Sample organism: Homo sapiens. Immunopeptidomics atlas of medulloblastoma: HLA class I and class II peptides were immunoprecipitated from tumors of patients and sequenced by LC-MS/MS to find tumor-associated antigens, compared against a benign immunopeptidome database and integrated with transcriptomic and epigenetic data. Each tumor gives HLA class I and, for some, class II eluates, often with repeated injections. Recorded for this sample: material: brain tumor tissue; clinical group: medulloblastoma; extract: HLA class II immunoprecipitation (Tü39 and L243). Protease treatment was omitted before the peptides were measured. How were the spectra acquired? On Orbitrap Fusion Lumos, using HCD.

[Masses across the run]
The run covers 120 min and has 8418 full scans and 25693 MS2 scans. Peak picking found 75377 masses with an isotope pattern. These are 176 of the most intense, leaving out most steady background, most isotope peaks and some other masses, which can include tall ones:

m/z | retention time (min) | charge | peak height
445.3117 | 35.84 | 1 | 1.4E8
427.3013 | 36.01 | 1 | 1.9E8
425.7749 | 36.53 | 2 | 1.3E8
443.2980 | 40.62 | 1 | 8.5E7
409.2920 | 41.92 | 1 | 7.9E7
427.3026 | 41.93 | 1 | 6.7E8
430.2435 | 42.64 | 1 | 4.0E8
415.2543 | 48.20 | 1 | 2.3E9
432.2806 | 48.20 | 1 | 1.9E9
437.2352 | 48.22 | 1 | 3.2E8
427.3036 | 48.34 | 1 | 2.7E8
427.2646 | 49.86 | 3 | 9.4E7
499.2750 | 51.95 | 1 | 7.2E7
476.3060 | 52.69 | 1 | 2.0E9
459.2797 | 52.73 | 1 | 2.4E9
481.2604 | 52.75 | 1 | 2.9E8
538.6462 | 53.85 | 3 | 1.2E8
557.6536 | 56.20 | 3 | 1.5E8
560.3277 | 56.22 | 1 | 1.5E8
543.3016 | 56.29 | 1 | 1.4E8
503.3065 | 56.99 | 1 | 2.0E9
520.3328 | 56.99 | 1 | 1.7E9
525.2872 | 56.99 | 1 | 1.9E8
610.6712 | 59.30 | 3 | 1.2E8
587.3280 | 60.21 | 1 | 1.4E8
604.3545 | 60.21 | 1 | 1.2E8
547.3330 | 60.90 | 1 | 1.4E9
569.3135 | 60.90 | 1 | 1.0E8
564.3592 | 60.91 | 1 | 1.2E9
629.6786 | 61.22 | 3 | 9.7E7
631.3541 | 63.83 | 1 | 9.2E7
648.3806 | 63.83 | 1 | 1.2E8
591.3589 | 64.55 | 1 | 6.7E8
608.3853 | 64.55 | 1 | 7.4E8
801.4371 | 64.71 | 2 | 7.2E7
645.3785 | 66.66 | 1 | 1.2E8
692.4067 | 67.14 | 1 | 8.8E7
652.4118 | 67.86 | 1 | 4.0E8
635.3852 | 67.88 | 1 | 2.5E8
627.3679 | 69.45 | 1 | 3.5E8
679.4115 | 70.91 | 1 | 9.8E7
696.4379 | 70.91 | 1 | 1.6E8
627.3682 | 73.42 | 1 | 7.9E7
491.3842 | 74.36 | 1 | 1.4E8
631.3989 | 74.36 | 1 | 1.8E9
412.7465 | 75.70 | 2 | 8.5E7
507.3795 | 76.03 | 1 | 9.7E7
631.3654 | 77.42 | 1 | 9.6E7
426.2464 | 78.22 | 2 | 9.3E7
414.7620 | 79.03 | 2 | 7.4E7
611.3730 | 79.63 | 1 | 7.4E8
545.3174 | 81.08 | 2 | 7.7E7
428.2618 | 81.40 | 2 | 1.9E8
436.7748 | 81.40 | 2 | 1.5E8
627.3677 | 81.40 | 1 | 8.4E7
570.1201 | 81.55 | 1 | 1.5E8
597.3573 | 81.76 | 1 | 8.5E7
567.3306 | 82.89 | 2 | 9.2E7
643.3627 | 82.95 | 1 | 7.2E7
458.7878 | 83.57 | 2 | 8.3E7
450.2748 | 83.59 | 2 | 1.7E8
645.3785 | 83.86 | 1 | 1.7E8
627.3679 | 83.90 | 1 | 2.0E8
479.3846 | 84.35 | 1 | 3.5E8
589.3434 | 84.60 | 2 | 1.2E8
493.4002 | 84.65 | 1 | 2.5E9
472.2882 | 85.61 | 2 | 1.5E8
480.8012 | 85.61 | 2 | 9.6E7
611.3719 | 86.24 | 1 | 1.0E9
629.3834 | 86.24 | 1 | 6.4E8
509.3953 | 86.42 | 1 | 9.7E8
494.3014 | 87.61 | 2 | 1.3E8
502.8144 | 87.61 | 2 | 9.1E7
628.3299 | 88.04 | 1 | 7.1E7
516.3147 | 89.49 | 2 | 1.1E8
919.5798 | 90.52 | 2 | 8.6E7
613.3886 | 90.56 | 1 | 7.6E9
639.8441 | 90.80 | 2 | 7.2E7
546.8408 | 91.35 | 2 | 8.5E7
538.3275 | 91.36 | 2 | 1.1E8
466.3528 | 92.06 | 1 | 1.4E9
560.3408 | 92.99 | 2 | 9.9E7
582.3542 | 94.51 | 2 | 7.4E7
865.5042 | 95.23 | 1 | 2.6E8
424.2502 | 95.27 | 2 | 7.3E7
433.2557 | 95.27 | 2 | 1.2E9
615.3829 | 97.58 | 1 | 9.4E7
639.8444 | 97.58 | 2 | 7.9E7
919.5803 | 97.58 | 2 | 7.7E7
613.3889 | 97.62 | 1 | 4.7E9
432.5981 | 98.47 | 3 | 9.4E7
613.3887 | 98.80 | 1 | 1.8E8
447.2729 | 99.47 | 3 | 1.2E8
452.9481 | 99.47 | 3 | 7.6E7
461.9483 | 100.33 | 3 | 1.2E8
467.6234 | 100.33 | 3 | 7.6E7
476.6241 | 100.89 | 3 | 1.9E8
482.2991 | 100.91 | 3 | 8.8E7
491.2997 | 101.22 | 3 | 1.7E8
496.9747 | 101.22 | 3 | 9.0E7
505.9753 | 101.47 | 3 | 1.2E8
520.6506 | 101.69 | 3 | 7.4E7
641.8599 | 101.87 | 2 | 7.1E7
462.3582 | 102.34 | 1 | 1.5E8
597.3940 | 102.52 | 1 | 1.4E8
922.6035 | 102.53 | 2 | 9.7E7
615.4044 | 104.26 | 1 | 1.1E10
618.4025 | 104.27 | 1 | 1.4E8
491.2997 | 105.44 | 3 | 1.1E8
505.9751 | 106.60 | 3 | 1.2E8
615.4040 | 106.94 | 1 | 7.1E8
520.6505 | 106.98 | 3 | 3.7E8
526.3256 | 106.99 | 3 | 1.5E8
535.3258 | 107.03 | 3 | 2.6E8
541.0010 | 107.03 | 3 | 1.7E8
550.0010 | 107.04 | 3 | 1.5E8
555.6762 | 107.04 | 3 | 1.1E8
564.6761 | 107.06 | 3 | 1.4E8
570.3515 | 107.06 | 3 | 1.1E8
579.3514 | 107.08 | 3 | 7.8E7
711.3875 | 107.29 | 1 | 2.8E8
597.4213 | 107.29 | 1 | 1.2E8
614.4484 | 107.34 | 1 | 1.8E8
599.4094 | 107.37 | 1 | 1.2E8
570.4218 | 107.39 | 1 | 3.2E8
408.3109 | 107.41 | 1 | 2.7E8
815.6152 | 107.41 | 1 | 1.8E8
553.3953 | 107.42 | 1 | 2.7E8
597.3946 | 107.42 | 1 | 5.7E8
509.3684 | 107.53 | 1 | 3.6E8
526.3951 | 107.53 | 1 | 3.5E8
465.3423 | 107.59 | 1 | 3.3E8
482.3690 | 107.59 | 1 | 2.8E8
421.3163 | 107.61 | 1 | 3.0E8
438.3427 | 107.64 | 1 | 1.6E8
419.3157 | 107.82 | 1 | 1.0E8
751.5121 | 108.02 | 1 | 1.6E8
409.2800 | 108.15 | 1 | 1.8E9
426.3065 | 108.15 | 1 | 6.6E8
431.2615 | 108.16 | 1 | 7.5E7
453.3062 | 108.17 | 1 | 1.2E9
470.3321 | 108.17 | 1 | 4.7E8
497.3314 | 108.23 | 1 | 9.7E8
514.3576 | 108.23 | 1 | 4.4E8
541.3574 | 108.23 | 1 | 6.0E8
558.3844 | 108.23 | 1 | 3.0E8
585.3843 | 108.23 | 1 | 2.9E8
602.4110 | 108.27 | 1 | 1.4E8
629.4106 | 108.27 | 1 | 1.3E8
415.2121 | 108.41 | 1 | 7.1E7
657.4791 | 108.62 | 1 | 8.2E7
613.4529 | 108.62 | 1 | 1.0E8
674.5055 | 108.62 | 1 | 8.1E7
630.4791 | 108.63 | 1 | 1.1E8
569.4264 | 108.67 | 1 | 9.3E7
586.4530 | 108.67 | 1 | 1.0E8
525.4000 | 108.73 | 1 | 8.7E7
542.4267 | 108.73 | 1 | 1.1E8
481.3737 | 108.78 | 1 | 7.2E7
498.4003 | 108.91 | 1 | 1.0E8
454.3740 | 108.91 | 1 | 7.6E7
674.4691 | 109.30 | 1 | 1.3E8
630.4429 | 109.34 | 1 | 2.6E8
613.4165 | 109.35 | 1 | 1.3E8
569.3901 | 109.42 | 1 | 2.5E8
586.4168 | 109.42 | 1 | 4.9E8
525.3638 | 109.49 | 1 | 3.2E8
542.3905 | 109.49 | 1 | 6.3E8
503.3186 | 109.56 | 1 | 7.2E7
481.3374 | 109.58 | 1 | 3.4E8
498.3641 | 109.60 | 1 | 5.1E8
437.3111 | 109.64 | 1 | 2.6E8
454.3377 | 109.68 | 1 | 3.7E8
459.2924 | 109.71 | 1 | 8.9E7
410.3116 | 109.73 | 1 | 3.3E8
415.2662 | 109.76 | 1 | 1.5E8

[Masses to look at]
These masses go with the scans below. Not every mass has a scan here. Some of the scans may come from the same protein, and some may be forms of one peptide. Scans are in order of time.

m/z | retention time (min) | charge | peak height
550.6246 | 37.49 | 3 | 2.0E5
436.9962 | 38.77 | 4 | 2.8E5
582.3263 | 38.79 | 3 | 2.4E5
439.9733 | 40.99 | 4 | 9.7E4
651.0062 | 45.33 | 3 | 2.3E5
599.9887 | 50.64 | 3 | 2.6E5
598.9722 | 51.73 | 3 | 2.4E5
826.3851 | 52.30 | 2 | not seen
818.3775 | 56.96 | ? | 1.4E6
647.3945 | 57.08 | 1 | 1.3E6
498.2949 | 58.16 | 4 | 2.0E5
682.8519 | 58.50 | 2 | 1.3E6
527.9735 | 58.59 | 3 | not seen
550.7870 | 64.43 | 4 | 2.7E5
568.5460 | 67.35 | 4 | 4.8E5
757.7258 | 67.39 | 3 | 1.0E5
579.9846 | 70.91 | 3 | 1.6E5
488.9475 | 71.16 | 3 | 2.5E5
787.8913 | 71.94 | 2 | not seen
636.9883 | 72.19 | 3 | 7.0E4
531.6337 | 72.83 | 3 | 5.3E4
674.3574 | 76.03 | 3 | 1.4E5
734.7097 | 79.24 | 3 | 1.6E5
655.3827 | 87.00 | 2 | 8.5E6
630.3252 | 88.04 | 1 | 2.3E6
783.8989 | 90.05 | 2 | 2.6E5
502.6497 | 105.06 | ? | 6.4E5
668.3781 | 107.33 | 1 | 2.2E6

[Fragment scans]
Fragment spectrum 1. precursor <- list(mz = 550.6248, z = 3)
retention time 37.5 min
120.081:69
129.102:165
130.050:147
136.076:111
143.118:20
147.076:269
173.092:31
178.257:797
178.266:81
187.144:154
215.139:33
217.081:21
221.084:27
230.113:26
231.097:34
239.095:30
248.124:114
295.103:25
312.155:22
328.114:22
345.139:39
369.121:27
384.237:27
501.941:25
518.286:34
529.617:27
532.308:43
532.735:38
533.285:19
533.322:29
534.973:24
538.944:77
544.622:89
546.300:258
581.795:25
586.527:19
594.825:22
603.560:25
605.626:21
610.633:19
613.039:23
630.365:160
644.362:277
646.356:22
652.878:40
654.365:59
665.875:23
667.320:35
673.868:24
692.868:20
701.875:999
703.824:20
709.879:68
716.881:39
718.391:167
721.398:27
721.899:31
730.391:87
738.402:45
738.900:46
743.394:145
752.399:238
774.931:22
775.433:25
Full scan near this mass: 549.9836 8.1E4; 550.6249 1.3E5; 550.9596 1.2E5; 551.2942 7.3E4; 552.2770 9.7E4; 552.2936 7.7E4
Ion assignments:
- immonium F, 120.081
- y1-NH3, 130.050
- y1, 147.076
- internal DT, 217.081
- y2-H2O, 230.113
- y2-NH3, 231.097
- y2, 248.124
- internal PVD, 312.155
- y3-H2O, 345.139
- prec-H2O^3, 544.622
- b10^2, 546.300
- b11^2, 594.825
- b12^2, 644.362
- b13-H2O^2, 692.868
- b13^2, 701.875
- b14-H2O^2, 743.394
- b14^2, 752.399
Proposed sequence: VTSLRRSGSFPVDTQ 0.90

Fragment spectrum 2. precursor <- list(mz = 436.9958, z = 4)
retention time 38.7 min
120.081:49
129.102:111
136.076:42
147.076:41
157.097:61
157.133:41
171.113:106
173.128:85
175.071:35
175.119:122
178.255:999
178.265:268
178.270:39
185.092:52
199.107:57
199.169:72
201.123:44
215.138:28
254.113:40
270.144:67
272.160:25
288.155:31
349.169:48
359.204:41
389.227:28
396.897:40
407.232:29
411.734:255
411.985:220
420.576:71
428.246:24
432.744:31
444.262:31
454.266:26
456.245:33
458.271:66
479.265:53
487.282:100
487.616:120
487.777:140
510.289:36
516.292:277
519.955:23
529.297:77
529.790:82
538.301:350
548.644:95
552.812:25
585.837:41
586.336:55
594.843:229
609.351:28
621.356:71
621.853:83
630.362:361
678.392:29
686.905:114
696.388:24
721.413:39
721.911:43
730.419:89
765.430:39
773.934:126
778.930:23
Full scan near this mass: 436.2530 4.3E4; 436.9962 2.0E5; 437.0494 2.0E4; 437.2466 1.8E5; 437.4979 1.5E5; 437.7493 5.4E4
Ion assignments:
- internal SS-CO, 147.076
- internal PS-CO, 157.097
- a2, 171.113
- internal SL-CO, 173.128
- internal SS, 175.071
- y1, 175.119
- internal PS, 185.092
- b2, 199.107
- internal SL, 201.123
- internal LT, 215.138
- internal SSL-H2O, 270.144
- internal SLA, 272.160
- internal SSL, 288.155
- y9^3, 359.204
- y10^3, 396.897
- y15^4, 411.734
- y15^4 isotope, 411.985
- y11^3, 420.576
- prec-NH3^4, 432.744
- y7^2, 444.262
- internal PSSLA, 456.245
- y12^3, 458.271
- y8-NH3^2, 479.265
- y13^3, 487.282
- y13^3 isotope, 487.616
- y8^2, 487.777
- y14^3, 516.292
- y9-H2O^2, 529.297
- y9-NH3^2, 529.790
- y9^2, 538.301
- y15^3, 548.644
- y10-H2O^2, 585.837
- y10-H2O^2 isotope, 586.336
- y10^2, 594.843
- y11-H2O^2, 621.356
- y11-NH3^2, 621.853
- y11^2, 630.362
- y12-NH3^2, 678.392
- y12^2, 686.905
- b14^2, 721.413
- y13-NH3^2, 721.911
- y13^2, 730.419
- y14^2, 773.934
Proposed sequence: TPSSLALTSASRIRER 0.99

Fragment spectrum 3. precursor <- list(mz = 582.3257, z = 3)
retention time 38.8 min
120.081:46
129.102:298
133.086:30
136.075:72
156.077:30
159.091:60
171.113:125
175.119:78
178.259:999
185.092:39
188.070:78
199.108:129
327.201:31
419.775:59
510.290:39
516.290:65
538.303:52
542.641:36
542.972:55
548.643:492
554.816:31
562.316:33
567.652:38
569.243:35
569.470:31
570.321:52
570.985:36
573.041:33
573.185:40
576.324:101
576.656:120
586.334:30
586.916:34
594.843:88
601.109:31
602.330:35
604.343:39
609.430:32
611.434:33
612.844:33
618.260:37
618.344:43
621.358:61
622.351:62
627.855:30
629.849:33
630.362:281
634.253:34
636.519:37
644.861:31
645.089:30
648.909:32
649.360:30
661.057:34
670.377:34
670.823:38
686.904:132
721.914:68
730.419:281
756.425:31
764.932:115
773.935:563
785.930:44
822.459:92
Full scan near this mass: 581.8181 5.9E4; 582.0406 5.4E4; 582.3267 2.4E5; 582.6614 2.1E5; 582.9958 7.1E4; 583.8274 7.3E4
The same neutral mass as scan 2, in a different charge state and at about the same time. Shared peaks include scan 2's y9^2, y10^2, y11^2, y12^2, y13^2, y14^2, y14^3 and y15^3.
Ion assignments:
- a2, 171.113
- y1, 175.119
- internal PS, 185.092
- b2, 199.108
- y14^3, 516.290
- y9^2, 538.303
- y15^3, 548.643
- prec-H2O^3, 576.324
- prec-NH3^3, 576.656
- y10-NH3^2, 586.334
- y10^2, 594.843
- y11-H2O^2, 621.358
- y11^2, 630.362
- b7, 670.377
- y12^2, 686.904
- y13-NH3^2, 721.914
- y13^2, 730.419
- y14-H2O^2, 764.932
- y14^2, 773.935
- b15^2, 785.930
- y15^2, 822.459
Proposed sequence: TPSSLALTSASRIRER 0.99

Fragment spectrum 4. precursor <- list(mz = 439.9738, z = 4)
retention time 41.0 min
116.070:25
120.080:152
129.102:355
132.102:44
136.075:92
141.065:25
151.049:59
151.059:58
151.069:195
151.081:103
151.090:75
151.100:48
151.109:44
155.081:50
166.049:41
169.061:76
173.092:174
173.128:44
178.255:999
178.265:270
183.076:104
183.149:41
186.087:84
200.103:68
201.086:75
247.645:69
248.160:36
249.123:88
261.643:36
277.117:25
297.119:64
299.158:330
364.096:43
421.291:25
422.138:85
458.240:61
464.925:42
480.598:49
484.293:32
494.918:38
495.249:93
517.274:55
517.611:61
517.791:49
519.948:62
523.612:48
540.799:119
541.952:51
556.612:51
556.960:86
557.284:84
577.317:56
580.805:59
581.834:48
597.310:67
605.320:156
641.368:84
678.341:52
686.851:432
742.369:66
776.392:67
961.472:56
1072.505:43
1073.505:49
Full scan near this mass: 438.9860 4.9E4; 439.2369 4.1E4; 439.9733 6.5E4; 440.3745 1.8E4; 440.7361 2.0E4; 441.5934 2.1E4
Ion assignments:
- immonium Y, 136.075
- b2-NH3, 183.076
- b2, 200.103
- y5^2, 299.158
- y11^3, 458.240
- y9^2, 540.799
- y5, 597.310
- y10^2, 605.320
- y11-NH3^2, 678.341
- y11^2, 686.851
- y12-NH3^2, 742.369
Proposed sequence: AQGQYELRVDLRDHG 0.90

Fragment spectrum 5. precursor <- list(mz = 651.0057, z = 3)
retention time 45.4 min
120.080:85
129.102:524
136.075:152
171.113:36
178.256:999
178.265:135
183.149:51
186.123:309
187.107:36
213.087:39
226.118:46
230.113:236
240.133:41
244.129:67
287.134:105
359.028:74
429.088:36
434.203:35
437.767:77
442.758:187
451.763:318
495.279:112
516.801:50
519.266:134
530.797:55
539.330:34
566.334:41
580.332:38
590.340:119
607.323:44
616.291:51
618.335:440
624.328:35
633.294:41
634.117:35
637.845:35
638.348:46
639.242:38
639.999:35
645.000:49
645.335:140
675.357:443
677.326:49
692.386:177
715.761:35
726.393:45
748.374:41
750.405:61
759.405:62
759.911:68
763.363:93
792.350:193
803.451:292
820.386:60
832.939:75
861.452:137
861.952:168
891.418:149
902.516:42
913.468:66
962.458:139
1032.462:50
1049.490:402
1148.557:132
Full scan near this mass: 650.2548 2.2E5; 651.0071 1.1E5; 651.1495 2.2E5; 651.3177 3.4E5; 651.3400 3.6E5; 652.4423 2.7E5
Ion assignments:
- immonium F, 120.080
- internal AV, 171.113
- internal GK, 186.123
- internal VS, 187.107
- y2-NH3, 213.087
- y2, 230.113
- internal DK, 244.129
- y3, 287.134
- y4, 434.203
- b9-H2O^2, 442.758
- b9^2, 451.763
- b10^2, 495.279
- b5, 519.266
- b11^2, 530.797
- b12^2, 580.332
- a6, 590.340
- b6, 618.335
- b13^2, 637.845
- b13^2 isotope, 638.348
- prec-H2O^3, 645.000
- prec-NH3^3, 645.335
- b7, 675.357
- y6, 677.326
- b15-H2O^2, 750.405
- b15^2, 759.405
- b15^2 isotope, 759.911
- y7, 792.350
- b8, 803.451
- b16^2, 832.939
- b17^2, 861.452
- b17^2 isotope, 861.952
- y8, 891.418
- b9, 902.516
- y9, 962.458
- y10-NH3, 1032.462
- y10, 1049.490
- y11, 1148.557
Proposed sequence: RAGSFVGKVSAVDKDFGPN 0.99

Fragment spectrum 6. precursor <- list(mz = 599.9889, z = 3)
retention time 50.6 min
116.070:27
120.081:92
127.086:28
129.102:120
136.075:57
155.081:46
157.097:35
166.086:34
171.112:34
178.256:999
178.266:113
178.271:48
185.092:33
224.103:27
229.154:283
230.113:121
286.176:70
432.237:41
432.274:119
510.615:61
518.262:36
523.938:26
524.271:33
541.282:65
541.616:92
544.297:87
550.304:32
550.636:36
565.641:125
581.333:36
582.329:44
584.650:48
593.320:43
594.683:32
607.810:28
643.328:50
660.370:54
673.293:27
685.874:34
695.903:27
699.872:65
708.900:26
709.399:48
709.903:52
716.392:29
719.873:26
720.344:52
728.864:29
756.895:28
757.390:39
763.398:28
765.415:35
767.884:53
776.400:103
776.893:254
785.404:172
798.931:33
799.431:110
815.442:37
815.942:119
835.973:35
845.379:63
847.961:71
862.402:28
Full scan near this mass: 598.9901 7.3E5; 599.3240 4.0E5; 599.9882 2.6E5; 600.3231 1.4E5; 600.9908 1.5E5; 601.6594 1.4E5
Ion assignments:
- immonium Y, 136.075
- a2, 157.097
- b2, 185.092
- y2, 229.154
- y3, 286.176
- b11^2, 607.810
- b12^2, 643.328
- b6, 673.293
- b13^2, 699.872
- b14^2, 756.895
- b14^2 isotope, 757.390
- b15-H2O^2, 776.400
- b15-NH3^2, 776.893
- b15^2, 785.404
- b8, 845.379
Proposed sequence: SPSTHYTAKIQALNGPL 0.99

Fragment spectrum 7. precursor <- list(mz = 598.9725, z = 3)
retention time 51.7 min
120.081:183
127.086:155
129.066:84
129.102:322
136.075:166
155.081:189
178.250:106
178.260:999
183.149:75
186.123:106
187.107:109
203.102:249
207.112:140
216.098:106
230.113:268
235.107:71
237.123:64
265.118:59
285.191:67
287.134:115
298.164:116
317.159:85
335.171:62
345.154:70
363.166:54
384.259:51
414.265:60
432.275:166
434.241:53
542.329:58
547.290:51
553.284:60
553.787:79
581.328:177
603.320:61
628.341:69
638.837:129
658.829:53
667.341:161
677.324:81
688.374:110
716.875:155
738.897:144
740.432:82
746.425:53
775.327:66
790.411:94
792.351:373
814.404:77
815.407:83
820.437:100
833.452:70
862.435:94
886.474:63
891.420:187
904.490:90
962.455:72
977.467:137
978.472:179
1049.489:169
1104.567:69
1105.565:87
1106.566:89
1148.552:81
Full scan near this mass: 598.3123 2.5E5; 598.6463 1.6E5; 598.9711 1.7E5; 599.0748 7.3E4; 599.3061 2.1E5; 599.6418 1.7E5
Compared with scan 5, this peptide measures about 156.10 Da lighter. Recurring here: scan 5's y2, y3, y6, y7, y8, y9, y10 and y11. Moved by the same mass: scan 5's b5 to 363.166 (b4 here), b9 to 746.425 (b8 here).
Ion assignments:
- immonium F, 120.081
- b2, 129.066
- b3, 216.098
- y2, 230.113
- internal VGK, 285.191
- y3, 287.134
- a4, 335.171
- b4-H2O, 345.154
- b4, 363.166
- internal VGKV, 384.259
- y13-NH3^2, 658.829
- y13^2, 667.341
- y6, 677.324
- y14^2, 716.875
- b8, 746.425
- y7-NH3, 775.327
- y15^2, 790.411
- y7, 792.351
- b9, 833.452
- y17^2, 862.435
- b10-H2O, 886.474
- y8, 891.420
- b10, 904.490
- y9, 962.455
- y10, 1049.489
- y11, 1148.552
Proposed sequence: AGSFVGKVSAVDKDFGPN 0.99
Probably co-isolated: GPYTVAVKYADQEVPR/3 at m/z 598.31, with b2 155.081, y5 628.341, y7 814.404, y8 977.467, y9 1105.565

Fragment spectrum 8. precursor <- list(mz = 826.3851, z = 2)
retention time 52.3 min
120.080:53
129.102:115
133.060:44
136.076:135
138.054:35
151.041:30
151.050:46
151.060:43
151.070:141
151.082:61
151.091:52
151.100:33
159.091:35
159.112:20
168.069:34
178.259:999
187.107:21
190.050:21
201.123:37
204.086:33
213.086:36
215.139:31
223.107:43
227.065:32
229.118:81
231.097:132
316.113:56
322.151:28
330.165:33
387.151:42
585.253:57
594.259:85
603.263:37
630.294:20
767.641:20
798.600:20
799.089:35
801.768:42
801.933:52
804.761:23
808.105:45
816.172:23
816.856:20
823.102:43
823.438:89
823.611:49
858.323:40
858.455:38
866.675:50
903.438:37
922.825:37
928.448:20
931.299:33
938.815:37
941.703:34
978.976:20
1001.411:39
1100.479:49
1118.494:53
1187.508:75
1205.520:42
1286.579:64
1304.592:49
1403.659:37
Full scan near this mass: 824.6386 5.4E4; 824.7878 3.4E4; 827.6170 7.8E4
Ion assignments: none made
Proposed sequence: not identified

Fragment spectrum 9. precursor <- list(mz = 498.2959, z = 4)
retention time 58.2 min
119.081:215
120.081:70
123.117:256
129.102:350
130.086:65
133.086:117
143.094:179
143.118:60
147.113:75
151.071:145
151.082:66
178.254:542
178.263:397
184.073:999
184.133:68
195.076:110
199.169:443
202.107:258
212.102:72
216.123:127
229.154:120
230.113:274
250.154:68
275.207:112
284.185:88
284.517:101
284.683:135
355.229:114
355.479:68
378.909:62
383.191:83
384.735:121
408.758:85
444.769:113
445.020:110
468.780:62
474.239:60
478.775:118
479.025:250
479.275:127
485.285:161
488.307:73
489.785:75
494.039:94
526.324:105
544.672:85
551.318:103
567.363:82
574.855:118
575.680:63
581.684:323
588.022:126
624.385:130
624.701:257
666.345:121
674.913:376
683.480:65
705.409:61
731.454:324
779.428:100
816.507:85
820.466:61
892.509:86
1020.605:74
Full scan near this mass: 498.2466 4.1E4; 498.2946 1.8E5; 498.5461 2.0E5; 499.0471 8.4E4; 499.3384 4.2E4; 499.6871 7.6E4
Ion assignments:
- immonium F, 120.081
- y1-H2O, 129.102
- y1-NH3, 130.086
- y1, 147.113
- b2-H2O, 212.102
- b2, 230.113
- y2, 275.207
- y14^4, 408.758
- prec-NH3^4, 494.039
- y14^3, 544.672
- y4, 551.318
- y9^2, 574.855
- y10^2, 624.385
- y5, 666.345
- y11^2, 674.913
- y12^2, 731.454
- y6, 779.428
- y14^2, 816.507
- y7, 892.509
- y8, 1020.605
Proposed sequence: TQEGIITVKKLLDFEKK 0.99

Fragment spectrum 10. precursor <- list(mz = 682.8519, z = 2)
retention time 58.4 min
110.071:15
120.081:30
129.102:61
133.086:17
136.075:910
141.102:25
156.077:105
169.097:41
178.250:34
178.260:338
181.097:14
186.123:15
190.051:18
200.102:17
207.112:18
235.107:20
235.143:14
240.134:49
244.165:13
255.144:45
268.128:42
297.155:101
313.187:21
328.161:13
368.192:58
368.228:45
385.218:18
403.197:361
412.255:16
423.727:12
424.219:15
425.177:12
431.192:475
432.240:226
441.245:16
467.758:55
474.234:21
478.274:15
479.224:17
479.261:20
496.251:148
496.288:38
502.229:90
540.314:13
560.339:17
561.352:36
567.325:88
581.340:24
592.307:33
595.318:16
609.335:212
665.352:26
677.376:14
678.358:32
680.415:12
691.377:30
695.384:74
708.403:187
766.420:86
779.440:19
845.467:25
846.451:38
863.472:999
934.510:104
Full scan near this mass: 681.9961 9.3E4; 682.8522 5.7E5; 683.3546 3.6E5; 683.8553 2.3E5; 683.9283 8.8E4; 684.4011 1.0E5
Ion assignments:
- immonium H, 110.071
- immonium Y, 136.075
- internal AP-CO, 141.102
- y1, 156.077
- internal AP, 169.097
- internal AQ, 200.102
- internal YA-CO, 207.112
- internal YA, 235.107
- a3, 240.134
- y2, 255.144
- b3, 268.128
- internal PAQ, 297.155
- internal AQI, 313.187
- internal QAQ, 328.161
- internal APAQ, 368.192
- y3, 368.228
- a4, 403.197
- internal AQIV, 412.255
- y8-NH3^2, 423.727
- b4, 431.192
- y8^2, 432.240
- internal QAQI, 441.245
- y9^2, 467.758
- a5, 474.234
- y4-H2O, 478.274
- y4-NH3, 479.261
- internal PAQAQ, 496.251
- y4, 496.288
- b5, 502.229
- y5, 567.325
- internal PAQAQI, 609.335
- y6-NH3, 678.358
- y6, 695.384
- y7, 766.420
- y8-NH3, 846.451
- y8, 863.472
- y9, 934.510
Proposed sequence: [Gln->pyro-Glu]-QGVYAPAQAQIVH 0.99

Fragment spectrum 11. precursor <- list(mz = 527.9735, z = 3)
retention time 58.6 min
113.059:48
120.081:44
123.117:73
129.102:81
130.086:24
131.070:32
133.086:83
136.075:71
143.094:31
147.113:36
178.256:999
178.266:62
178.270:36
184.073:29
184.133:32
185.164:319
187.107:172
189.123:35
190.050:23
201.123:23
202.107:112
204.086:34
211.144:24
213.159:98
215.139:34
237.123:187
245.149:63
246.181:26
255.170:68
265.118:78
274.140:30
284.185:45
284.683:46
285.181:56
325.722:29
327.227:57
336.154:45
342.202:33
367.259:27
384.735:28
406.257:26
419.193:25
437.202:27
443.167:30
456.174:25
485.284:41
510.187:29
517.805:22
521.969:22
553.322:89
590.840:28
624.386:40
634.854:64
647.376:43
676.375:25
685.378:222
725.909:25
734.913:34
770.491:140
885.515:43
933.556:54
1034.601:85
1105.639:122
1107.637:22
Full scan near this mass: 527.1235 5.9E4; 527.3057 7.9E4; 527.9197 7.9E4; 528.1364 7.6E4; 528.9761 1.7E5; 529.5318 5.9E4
Ion assignments:
- y1-H2O, 129.102
- y1-NH3, 130.086
- immonium Y, 136.075
- y1, 147.113
- a2, 185.164
- b2, 213.159
- y2, 246.181
- internal TYA, 336.154
- internal TYAT, 437.202
- y8^2, 517.805
- prec-H2O^3, 521.969
- y9^2, 553.322
- internal PKIWV, 624.386
- y10^2, 634.854
- y11-H2O^2, 676.375
- y11^2, 685.378
- y12-H2O^2, 725.909
- y12^2, 734.913
- y6, 770.491
- y7, 933.556
- y8, 1034.601
- y9, 1105.639
Proposed sequence: LVTYATYPKIWVK 0.99

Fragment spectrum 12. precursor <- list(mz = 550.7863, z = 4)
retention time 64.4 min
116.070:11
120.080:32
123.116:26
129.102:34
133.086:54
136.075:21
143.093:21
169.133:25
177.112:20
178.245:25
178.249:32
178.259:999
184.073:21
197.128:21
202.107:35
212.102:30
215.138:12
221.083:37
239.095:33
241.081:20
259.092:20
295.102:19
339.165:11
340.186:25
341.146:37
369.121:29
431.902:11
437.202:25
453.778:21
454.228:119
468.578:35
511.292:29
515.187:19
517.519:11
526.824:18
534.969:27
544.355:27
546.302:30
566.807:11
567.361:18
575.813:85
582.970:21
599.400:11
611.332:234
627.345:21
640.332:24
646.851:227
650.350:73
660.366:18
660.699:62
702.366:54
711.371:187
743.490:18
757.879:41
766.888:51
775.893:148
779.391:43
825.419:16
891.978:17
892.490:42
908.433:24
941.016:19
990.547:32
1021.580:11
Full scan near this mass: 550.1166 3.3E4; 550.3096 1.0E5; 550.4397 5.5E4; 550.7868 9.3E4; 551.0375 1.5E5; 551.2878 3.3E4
Ion assignments:
- immonium Y, 136.075
- internal PV-CO, 169.133
- internal PV, 197.128
- b2, 212.102
- internal EE-H2O, 241.081
- internal EE, 259.092
- internal PEL, 340.186
- b3, 341.146
- b4-NH3, 437.202
- y7^2, 453.778
- b4, 454.228
- y8^2, 511.292
- y4, 544.355
- y9-H2O^2, 566.807
- y9^2, 575.813
- y15^3, 582.970
- y10^2, 611.332
- y11^2, 646.851
- b6, 650.350
- y12-H2O^2, 702.366
- y12^2, 711.371
- y6, 743.490
- y13-H2O^2, 766.888
- y13^2, 775.893
- b7, 779.391
- y14^2, 825.419
- b8, 908.433
- y8, 1021.580
Proposed sequence: NPELPVEEAAEDYAKKLRQ 0.99

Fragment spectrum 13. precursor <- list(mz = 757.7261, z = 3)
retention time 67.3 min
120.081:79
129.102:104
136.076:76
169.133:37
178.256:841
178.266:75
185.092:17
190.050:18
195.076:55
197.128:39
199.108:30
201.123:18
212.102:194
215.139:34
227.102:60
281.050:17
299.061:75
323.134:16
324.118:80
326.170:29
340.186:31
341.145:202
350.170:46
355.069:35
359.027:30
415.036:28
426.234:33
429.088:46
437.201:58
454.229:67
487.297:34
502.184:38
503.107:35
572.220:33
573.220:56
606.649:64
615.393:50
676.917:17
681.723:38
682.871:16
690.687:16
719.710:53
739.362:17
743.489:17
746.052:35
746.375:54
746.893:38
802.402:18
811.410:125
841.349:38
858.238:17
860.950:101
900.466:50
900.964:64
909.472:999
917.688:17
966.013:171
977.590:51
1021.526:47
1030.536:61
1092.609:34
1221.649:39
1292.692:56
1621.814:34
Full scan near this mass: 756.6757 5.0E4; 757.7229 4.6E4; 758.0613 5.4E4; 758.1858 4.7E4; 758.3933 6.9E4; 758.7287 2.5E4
Relative to scan 12, the neutral mass is about 71.04 Da heavier. The peaks in common include scan 12's b2, b3 and b4. Moved by the same mass, divided by the ion's charge: that scan's y4 to 615.393 (y5 here), y8 to 1092.609 (y9 here), y12^2 to 746.893 (y13^2 here), y13^2 to 811.410 (y14^2 here), y14^2 to 860.950 (y15^2 here).
Ion assignments:
- immonium Y, 136.076
- internal PV-CO, 169.133
- b2-NH3, 195.076
- internal PV, 197.128
- internal PE-CO, 199.108
- b2, 212.102
- internal PE, 227.102
- b3-H2O, 323.134
- b3-NH3, 324.118
- internal PVE, 326.170
- internal PEL, 340.186
- b3, 341.145
- a4, 426.234
- b4-NH3, 437.201
- b4, 454.229
- y4, 487.297
- y5, 615.393
- y19^3, 719.710
- y6, 743.489
- y13^2, 746.893
- y14-H2O^2, 802.402
- y14^2, 811.410
- y15^2, 860.950
- y16-H2O^2, 900.466
- y16-NH3^2, 900.964
- y16^2, 909.472
- y17^2, 966.013
- y8, 977.590
- y18-H2O^2, 1021.526
- y18^2, 1030.536
- y9, 1092.609
- y10, 1221.649
- y11, 1292.692
- y14, 1621.814
Proposed sequence: NPELPVEEAAEDYAKKLRQA 0.99

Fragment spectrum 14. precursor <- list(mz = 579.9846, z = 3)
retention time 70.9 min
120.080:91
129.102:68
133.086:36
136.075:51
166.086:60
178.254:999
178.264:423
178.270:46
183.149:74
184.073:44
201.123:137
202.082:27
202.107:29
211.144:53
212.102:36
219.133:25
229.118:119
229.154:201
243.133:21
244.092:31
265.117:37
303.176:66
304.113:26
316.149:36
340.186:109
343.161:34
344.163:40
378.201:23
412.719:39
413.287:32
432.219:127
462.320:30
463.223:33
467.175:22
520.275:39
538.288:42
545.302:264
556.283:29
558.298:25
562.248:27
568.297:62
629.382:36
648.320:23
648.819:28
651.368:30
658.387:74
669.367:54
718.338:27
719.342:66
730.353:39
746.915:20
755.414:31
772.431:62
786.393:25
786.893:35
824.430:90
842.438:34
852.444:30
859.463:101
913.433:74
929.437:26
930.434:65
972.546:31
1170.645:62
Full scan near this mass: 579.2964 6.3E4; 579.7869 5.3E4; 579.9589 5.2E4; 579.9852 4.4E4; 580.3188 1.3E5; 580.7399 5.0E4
Ion assignments:
- a2, 201.123
- b2, 229.118
- y2, 303.176
- internal EPL, 340.186
- y6-NH3^2, 378.201
- y3, 432.219
- internal PLEPT, 538.288
- y4, 545.302
- b5, 568.297
- internal PLEPTL, 651.368
- y5, 658.387
- y13^2, 755.414
- y6, 772.431
- y7-NH3, 842.438
- y7, 859.463
- y8, 972.546
- y10, 1170.645
Proposed sequence: VEPLEPTLSNIIEQR 0.99

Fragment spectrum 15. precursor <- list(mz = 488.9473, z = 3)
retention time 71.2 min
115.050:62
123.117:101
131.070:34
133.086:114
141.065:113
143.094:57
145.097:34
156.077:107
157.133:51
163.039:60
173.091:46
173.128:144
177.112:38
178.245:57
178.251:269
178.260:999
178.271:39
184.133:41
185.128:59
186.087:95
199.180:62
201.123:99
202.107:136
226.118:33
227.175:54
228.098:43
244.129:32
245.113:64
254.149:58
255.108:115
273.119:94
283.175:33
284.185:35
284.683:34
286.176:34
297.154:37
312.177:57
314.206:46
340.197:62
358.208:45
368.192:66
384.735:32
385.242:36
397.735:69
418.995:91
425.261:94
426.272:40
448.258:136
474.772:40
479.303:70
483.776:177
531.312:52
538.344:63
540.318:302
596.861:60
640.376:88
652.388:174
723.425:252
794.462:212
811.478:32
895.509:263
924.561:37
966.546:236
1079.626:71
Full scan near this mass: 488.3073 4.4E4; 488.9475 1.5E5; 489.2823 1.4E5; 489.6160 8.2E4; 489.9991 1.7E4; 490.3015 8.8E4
Ion assignments:
- b2, 115.050
- internal AT-CO, 145.097
- y1, 156.077
- internal LA-CO, 157.133
- internal AT, 173.091
- internal SI-CO, 173.128
- internal LA, 185.128
- b3, 186.087
- internal IL-CO, 199.180
- internal SI, 201.123
- internal ATA-H2O, 226.118
- internal IL, 227.175
- internal ATA, 244.129
- b4-H2O, 255.108
- b4, 273.119
- internal LAT, 286.176
- y2, 312.177
- internal SIL, 314.206
- b5-H2O, 368.192
- internal ASIL, 385.242
- y7^2, 397.735
- y3, 425.261
- y8^2, 448.258
- y9-H2O^2, 474.772
- y9^2, 483.776
- y10-H2O^2, 531.312
- y4, 538.344
- y10^2, 540.318
- y11^2, 596.861
- y12^2, 640.376
- y5, 652.388
- y6, 723.425
- y7, 794.462
- y8, 895.509
- y9, 966.546
- y10, 1079.626
Proposed sequence: GGASILATAANLLRH 0.99

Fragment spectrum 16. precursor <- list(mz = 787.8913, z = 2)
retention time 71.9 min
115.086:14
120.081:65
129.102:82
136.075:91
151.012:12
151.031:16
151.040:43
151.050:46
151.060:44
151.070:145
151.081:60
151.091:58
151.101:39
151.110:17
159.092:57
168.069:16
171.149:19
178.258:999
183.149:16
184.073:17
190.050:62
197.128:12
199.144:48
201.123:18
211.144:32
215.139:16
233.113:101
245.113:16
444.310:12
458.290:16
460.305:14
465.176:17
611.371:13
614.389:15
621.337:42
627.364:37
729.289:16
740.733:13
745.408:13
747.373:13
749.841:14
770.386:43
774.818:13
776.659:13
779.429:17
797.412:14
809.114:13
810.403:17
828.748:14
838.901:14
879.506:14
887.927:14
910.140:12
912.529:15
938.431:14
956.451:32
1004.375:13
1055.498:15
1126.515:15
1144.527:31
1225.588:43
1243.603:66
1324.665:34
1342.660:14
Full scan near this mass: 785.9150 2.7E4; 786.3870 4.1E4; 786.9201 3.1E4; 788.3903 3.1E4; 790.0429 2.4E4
Ion assignments:
- immonium Y, 136.075
- immonium W, 159.092
- y2, 233.113
- b3, 465.176
- b5, 729.289
- b7-H2O, 938.431
- b7, 956.451
- b9-H2O, 1126.515
- b9, 1144.527
- b10-H2O, 1225.588
- b10, 1243.603
- b11-H2O, 1324.665
- b11, 1342.660
Proposed sequence: YDWYTKVTSVVVD 0.99

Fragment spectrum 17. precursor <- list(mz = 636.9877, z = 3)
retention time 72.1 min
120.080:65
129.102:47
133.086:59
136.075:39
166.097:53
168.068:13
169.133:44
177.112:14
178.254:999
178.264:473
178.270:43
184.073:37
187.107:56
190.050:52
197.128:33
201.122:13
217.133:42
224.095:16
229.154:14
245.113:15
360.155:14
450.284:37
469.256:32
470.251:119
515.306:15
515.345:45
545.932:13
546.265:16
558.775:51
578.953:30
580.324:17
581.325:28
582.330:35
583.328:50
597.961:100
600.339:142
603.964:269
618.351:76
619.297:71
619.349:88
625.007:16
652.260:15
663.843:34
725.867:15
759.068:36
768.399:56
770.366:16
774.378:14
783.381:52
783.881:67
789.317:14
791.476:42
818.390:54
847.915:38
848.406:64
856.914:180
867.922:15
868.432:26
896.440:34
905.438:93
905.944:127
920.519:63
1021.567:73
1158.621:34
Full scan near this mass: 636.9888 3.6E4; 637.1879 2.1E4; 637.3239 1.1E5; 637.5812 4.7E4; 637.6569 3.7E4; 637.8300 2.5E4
Ion assignments:
- immonium F, 120.080
- immonium Y, 136.075
- a2, 169.133
- b2, 197.128
- y15^3, 603.964
- y12^2, 725.867
- y13-H2O^2, 774.378
- y13^2, 783.381
- y13^2 isotope, 783.881
- y7, 791.476
- y14-H2O^2, 847.915
- y14-NH3^2, 848.406
- y14^2, 856.914
- b14^2, 867.922
- y15-H2O^2, 896.440
- y15^2, 905.438
- y15^2 isotope, 905.944
- y8, 920.519
- y9, 1021.567
- y10, 1158.621
Proposed sequence: VPFDYEHTESFRLLVG 0.99

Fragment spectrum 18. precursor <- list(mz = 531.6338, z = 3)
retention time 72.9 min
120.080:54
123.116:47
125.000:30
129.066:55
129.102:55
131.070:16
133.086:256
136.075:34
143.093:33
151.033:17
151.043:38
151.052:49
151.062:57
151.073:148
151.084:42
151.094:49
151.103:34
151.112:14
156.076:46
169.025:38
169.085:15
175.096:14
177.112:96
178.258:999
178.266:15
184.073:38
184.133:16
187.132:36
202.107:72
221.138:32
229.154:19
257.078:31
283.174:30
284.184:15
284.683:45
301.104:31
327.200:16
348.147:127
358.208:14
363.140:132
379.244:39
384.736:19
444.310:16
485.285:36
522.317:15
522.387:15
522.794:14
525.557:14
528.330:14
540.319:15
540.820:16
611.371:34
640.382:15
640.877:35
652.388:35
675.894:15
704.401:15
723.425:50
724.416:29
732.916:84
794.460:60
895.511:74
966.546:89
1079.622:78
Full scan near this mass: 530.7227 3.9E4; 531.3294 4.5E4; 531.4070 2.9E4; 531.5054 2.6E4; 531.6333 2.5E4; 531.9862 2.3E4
Compared with scan 15, the neutral mass is about 128.06 Da heavier. The peaks in common include scan 15's y5, y6, y7, y8, y9, y10, y10^2 and y12^2.
Ion assignments:
- b2, 129.066
- y1, 156.076
- y10^2, 540.319
- y10^2 isotope, 540.820
- y12^2, 640.382
- y5, 652.388
- y13^2, 675.894
- y14^2, 704.401
- y6, 723.425
- y15^2, 732.916
- y7, 794.460
- y8, 895.511
- y9, 966.546
- y10, 1079.622
Proposed sequence: GAGGASILATAANLLRH 0.99

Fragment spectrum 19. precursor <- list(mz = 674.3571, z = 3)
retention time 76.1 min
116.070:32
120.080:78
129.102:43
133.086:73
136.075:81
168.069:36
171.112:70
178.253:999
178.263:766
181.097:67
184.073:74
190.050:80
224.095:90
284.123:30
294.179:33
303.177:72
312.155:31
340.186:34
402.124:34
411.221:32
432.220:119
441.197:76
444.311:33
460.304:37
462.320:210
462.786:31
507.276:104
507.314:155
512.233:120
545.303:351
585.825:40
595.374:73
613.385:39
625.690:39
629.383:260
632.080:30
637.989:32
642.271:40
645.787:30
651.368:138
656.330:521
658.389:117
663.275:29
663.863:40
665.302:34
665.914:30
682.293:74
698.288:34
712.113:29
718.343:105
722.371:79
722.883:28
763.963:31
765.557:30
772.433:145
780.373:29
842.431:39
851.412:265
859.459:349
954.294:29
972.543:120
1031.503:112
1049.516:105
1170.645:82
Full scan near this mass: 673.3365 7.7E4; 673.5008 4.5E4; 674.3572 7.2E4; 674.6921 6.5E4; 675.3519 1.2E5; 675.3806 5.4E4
Relative to scan 14, the neutral mass is about 283.12 Da heavier. Shared peaks include scan 14's y2, y3, y4, y5, y6, y7, y8 and y10. Shifted by that mass: scan 14's b2 to 512.233 (b5 here), b5 to 851.412 (b8 here).
Ion assignments:
- b3, 284.123
- y2, 303.177
- internal PDV, 312.155
- internal EPL, 340.186
- y3, 432.220
- internal PDVE, 441.197
- b5, 512.233
- y4, 545.303
- y10^2, 585.825
- internal PLEPTL, 651.368
- y5, 658.389
- b7, 722.371
- y6, 772.433
- y7-NH3, 842.431
- b8, 851.412
- y7, 859.459
- y8, 972.543
- b10-H2O, 1031.503
- b10, 1049.516
- y10, 1170.645
Proposed sequence: APDVEPLEPTLSNIIEQR 0.99

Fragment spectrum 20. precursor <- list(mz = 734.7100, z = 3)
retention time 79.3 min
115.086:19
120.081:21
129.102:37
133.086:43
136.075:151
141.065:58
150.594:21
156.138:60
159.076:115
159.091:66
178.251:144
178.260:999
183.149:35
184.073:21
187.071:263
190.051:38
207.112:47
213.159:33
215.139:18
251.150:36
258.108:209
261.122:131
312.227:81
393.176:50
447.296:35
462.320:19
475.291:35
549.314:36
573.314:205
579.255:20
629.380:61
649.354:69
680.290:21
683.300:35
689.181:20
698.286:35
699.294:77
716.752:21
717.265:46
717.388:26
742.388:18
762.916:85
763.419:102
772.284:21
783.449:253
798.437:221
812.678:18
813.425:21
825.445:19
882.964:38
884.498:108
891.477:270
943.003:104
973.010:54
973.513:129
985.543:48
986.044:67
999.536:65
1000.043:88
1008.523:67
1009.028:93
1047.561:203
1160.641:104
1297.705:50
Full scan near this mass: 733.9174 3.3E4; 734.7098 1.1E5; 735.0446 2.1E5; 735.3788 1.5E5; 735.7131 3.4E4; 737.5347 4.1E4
Ion assignments:
- immonium F, 120.081
- immonium Y, 136.075
- a2, 159.076
- immonium W, 159.091
- b2, 187.071
- internal LH, 251.150
- b3, 258.108
- y5, 573.314
- y11^2, 649.354
- y14^2, 762.916
- y14^2 isotope, 763.419
- y7, 783.449
- y15^2, 798.437
- y16-NH3^2, 882.964
- y8, 884.498
- y16^2, 891.477
- y17^2, 973.010
- y18^2, 1008.523
- y18^2 isotope, 1009.028
- y9, 1047.561
- y10, 1160.641
- y11, 1297.705
Proposed sequence: GEAYWAGGLHLYTPLPFRPG 0.99

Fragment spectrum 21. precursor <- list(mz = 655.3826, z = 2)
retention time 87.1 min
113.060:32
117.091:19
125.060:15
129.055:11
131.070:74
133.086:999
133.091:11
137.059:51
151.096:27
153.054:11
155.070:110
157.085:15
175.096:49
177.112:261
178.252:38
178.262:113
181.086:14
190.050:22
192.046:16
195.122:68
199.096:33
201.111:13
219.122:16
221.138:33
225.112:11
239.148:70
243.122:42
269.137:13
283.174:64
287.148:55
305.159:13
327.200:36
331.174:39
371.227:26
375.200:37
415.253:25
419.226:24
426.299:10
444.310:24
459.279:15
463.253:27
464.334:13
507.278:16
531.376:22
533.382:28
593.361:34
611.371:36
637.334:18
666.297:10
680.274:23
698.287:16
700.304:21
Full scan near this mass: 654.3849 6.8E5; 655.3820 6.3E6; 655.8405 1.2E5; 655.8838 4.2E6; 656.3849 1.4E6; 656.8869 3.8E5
Ion assignments: none made
Proposed sequence: no peptide assigned

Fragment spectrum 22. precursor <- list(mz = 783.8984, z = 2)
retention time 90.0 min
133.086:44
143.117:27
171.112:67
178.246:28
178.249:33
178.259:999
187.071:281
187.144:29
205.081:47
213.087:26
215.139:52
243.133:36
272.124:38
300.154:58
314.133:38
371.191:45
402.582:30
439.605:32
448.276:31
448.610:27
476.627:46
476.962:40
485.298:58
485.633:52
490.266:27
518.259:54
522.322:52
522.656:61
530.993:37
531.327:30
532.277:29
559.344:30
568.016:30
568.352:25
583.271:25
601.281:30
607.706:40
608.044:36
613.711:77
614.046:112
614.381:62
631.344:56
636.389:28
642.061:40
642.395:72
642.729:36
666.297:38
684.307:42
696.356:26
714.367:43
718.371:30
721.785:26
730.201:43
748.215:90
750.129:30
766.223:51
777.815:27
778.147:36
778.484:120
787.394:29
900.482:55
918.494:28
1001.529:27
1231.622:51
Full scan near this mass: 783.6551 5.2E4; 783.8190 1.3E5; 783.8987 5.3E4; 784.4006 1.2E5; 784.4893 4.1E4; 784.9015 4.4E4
Ion assignments:
- a2, 143.117
- b2, 171.112
- y2-H2O, 187.071
- y2, 205.081
- internal AEA, 272.124
- b3, 300.154
- b4, 371.191
- a5, 490.266
- b5, 518.259
- b6, 631.344
- b7, 718.371
- b8-H2O, 787.394
- b9-H2O, 900.482
- b9, 918.494
- b10-H2O, 1001.529
- b12-H2O, 1231.622
Proposed sequence: VAEAFLSSLTETIEG 0.99

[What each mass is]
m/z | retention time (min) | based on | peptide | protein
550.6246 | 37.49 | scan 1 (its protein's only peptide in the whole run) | VTSLRRSGSFPVDTQ | PRF1 (rests on one peptide)
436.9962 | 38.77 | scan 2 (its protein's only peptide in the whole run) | TPSSLALTSASRIRER | CEP170 (rests on one peptide)
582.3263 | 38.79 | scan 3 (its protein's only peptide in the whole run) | TPSSLALTSASRIRER | CEP170 (rests on one peptide)
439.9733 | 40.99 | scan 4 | AQGQYELRVDLRDHG | TNC
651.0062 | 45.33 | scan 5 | RAGSFVGKVSAVDKDFGPN | FAT4
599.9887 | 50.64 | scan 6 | SPSTHYTAKIQALNGPL | TNC
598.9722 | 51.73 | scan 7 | AGSFVGKVSAVDKDFGPN | FAT4
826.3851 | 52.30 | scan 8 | unassigned | -
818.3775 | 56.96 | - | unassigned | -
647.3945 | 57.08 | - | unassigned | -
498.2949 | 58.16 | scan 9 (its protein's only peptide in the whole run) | TQEGIITVKKLLDFEKK | CDH6 (rests on one peptide)
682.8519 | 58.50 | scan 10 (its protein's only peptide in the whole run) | [Gln->pyro-Glu]-QGVYAPAQAQIVH | MDGA1 (rests on one peptide)
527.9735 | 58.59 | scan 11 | LVTYATYPKIWVK | CFB
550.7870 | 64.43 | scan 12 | NPELPVEEAAEDYAKKLRQ | PGLS
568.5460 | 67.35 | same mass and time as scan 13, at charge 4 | NPELPVEEAAEDYAKKLRQA | PGLS
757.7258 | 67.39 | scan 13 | NPELPVEEAAEDYAKKLRQA | PGLS
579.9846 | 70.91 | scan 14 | VEPLEPTLSNIIEQR | GET3
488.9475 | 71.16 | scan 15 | GGASILATAANLLRH | TMEM127
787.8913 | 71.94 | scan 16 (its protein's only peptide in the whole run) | YDWYTKVTSVVVD | APEH (rests on one peptide)
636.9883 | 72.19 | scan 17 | VPFDYEHTESFRLLVG | DCHS1
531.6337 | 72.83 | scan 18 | GAGGASILATAANLLRH | TMEM127
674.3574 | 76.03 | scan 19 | APDVEPLEPTLSNIIEQR | GET3
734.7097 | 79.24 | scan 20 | GEAYWAGGLHLYTPLPFRPG | SAMM50
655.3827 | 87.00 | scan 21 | unassigned | -
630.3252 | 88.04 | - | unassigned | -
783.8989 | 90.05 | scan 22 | VAEAFLSSLTETIEG | CFB
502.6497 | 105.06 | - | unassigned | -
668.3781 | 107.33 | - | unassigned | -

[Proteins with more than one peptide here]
- Scans 4 and 6: 2 peptides of Tenascin (TNC, P24821). These scans cover residues 1946-1962 and 2066-2080 of its 2201 residues.
- Scans 5 and 7: 2 peptides of Protocadherin Fat 4 (FAT4, Q6V0I7). These scans cover residues 1114-1132 of its 4981 residues.
- Scans 11 and 22: 2 peptides of Complement factor B (CFB, P00751). These scans cover residues 230-244 and 311-323 of its 764 residues.
- Scans 12 and 13: 2 peptides of 6-phosphogluconolactonase (PGLS, O95336). These scans cover residues 114-133 of its 258 residues.
- Scans 14 and 19: 2 peptides of ATPase GET3 (GET3, O43681). These scans cover residues 18-35 of its 348 residues.
- Scans 15 and 18: 2 peptides of Transmembrane protein 127 (TMEM127, O75204). These scans cover residues 182-198 of its 238 residues.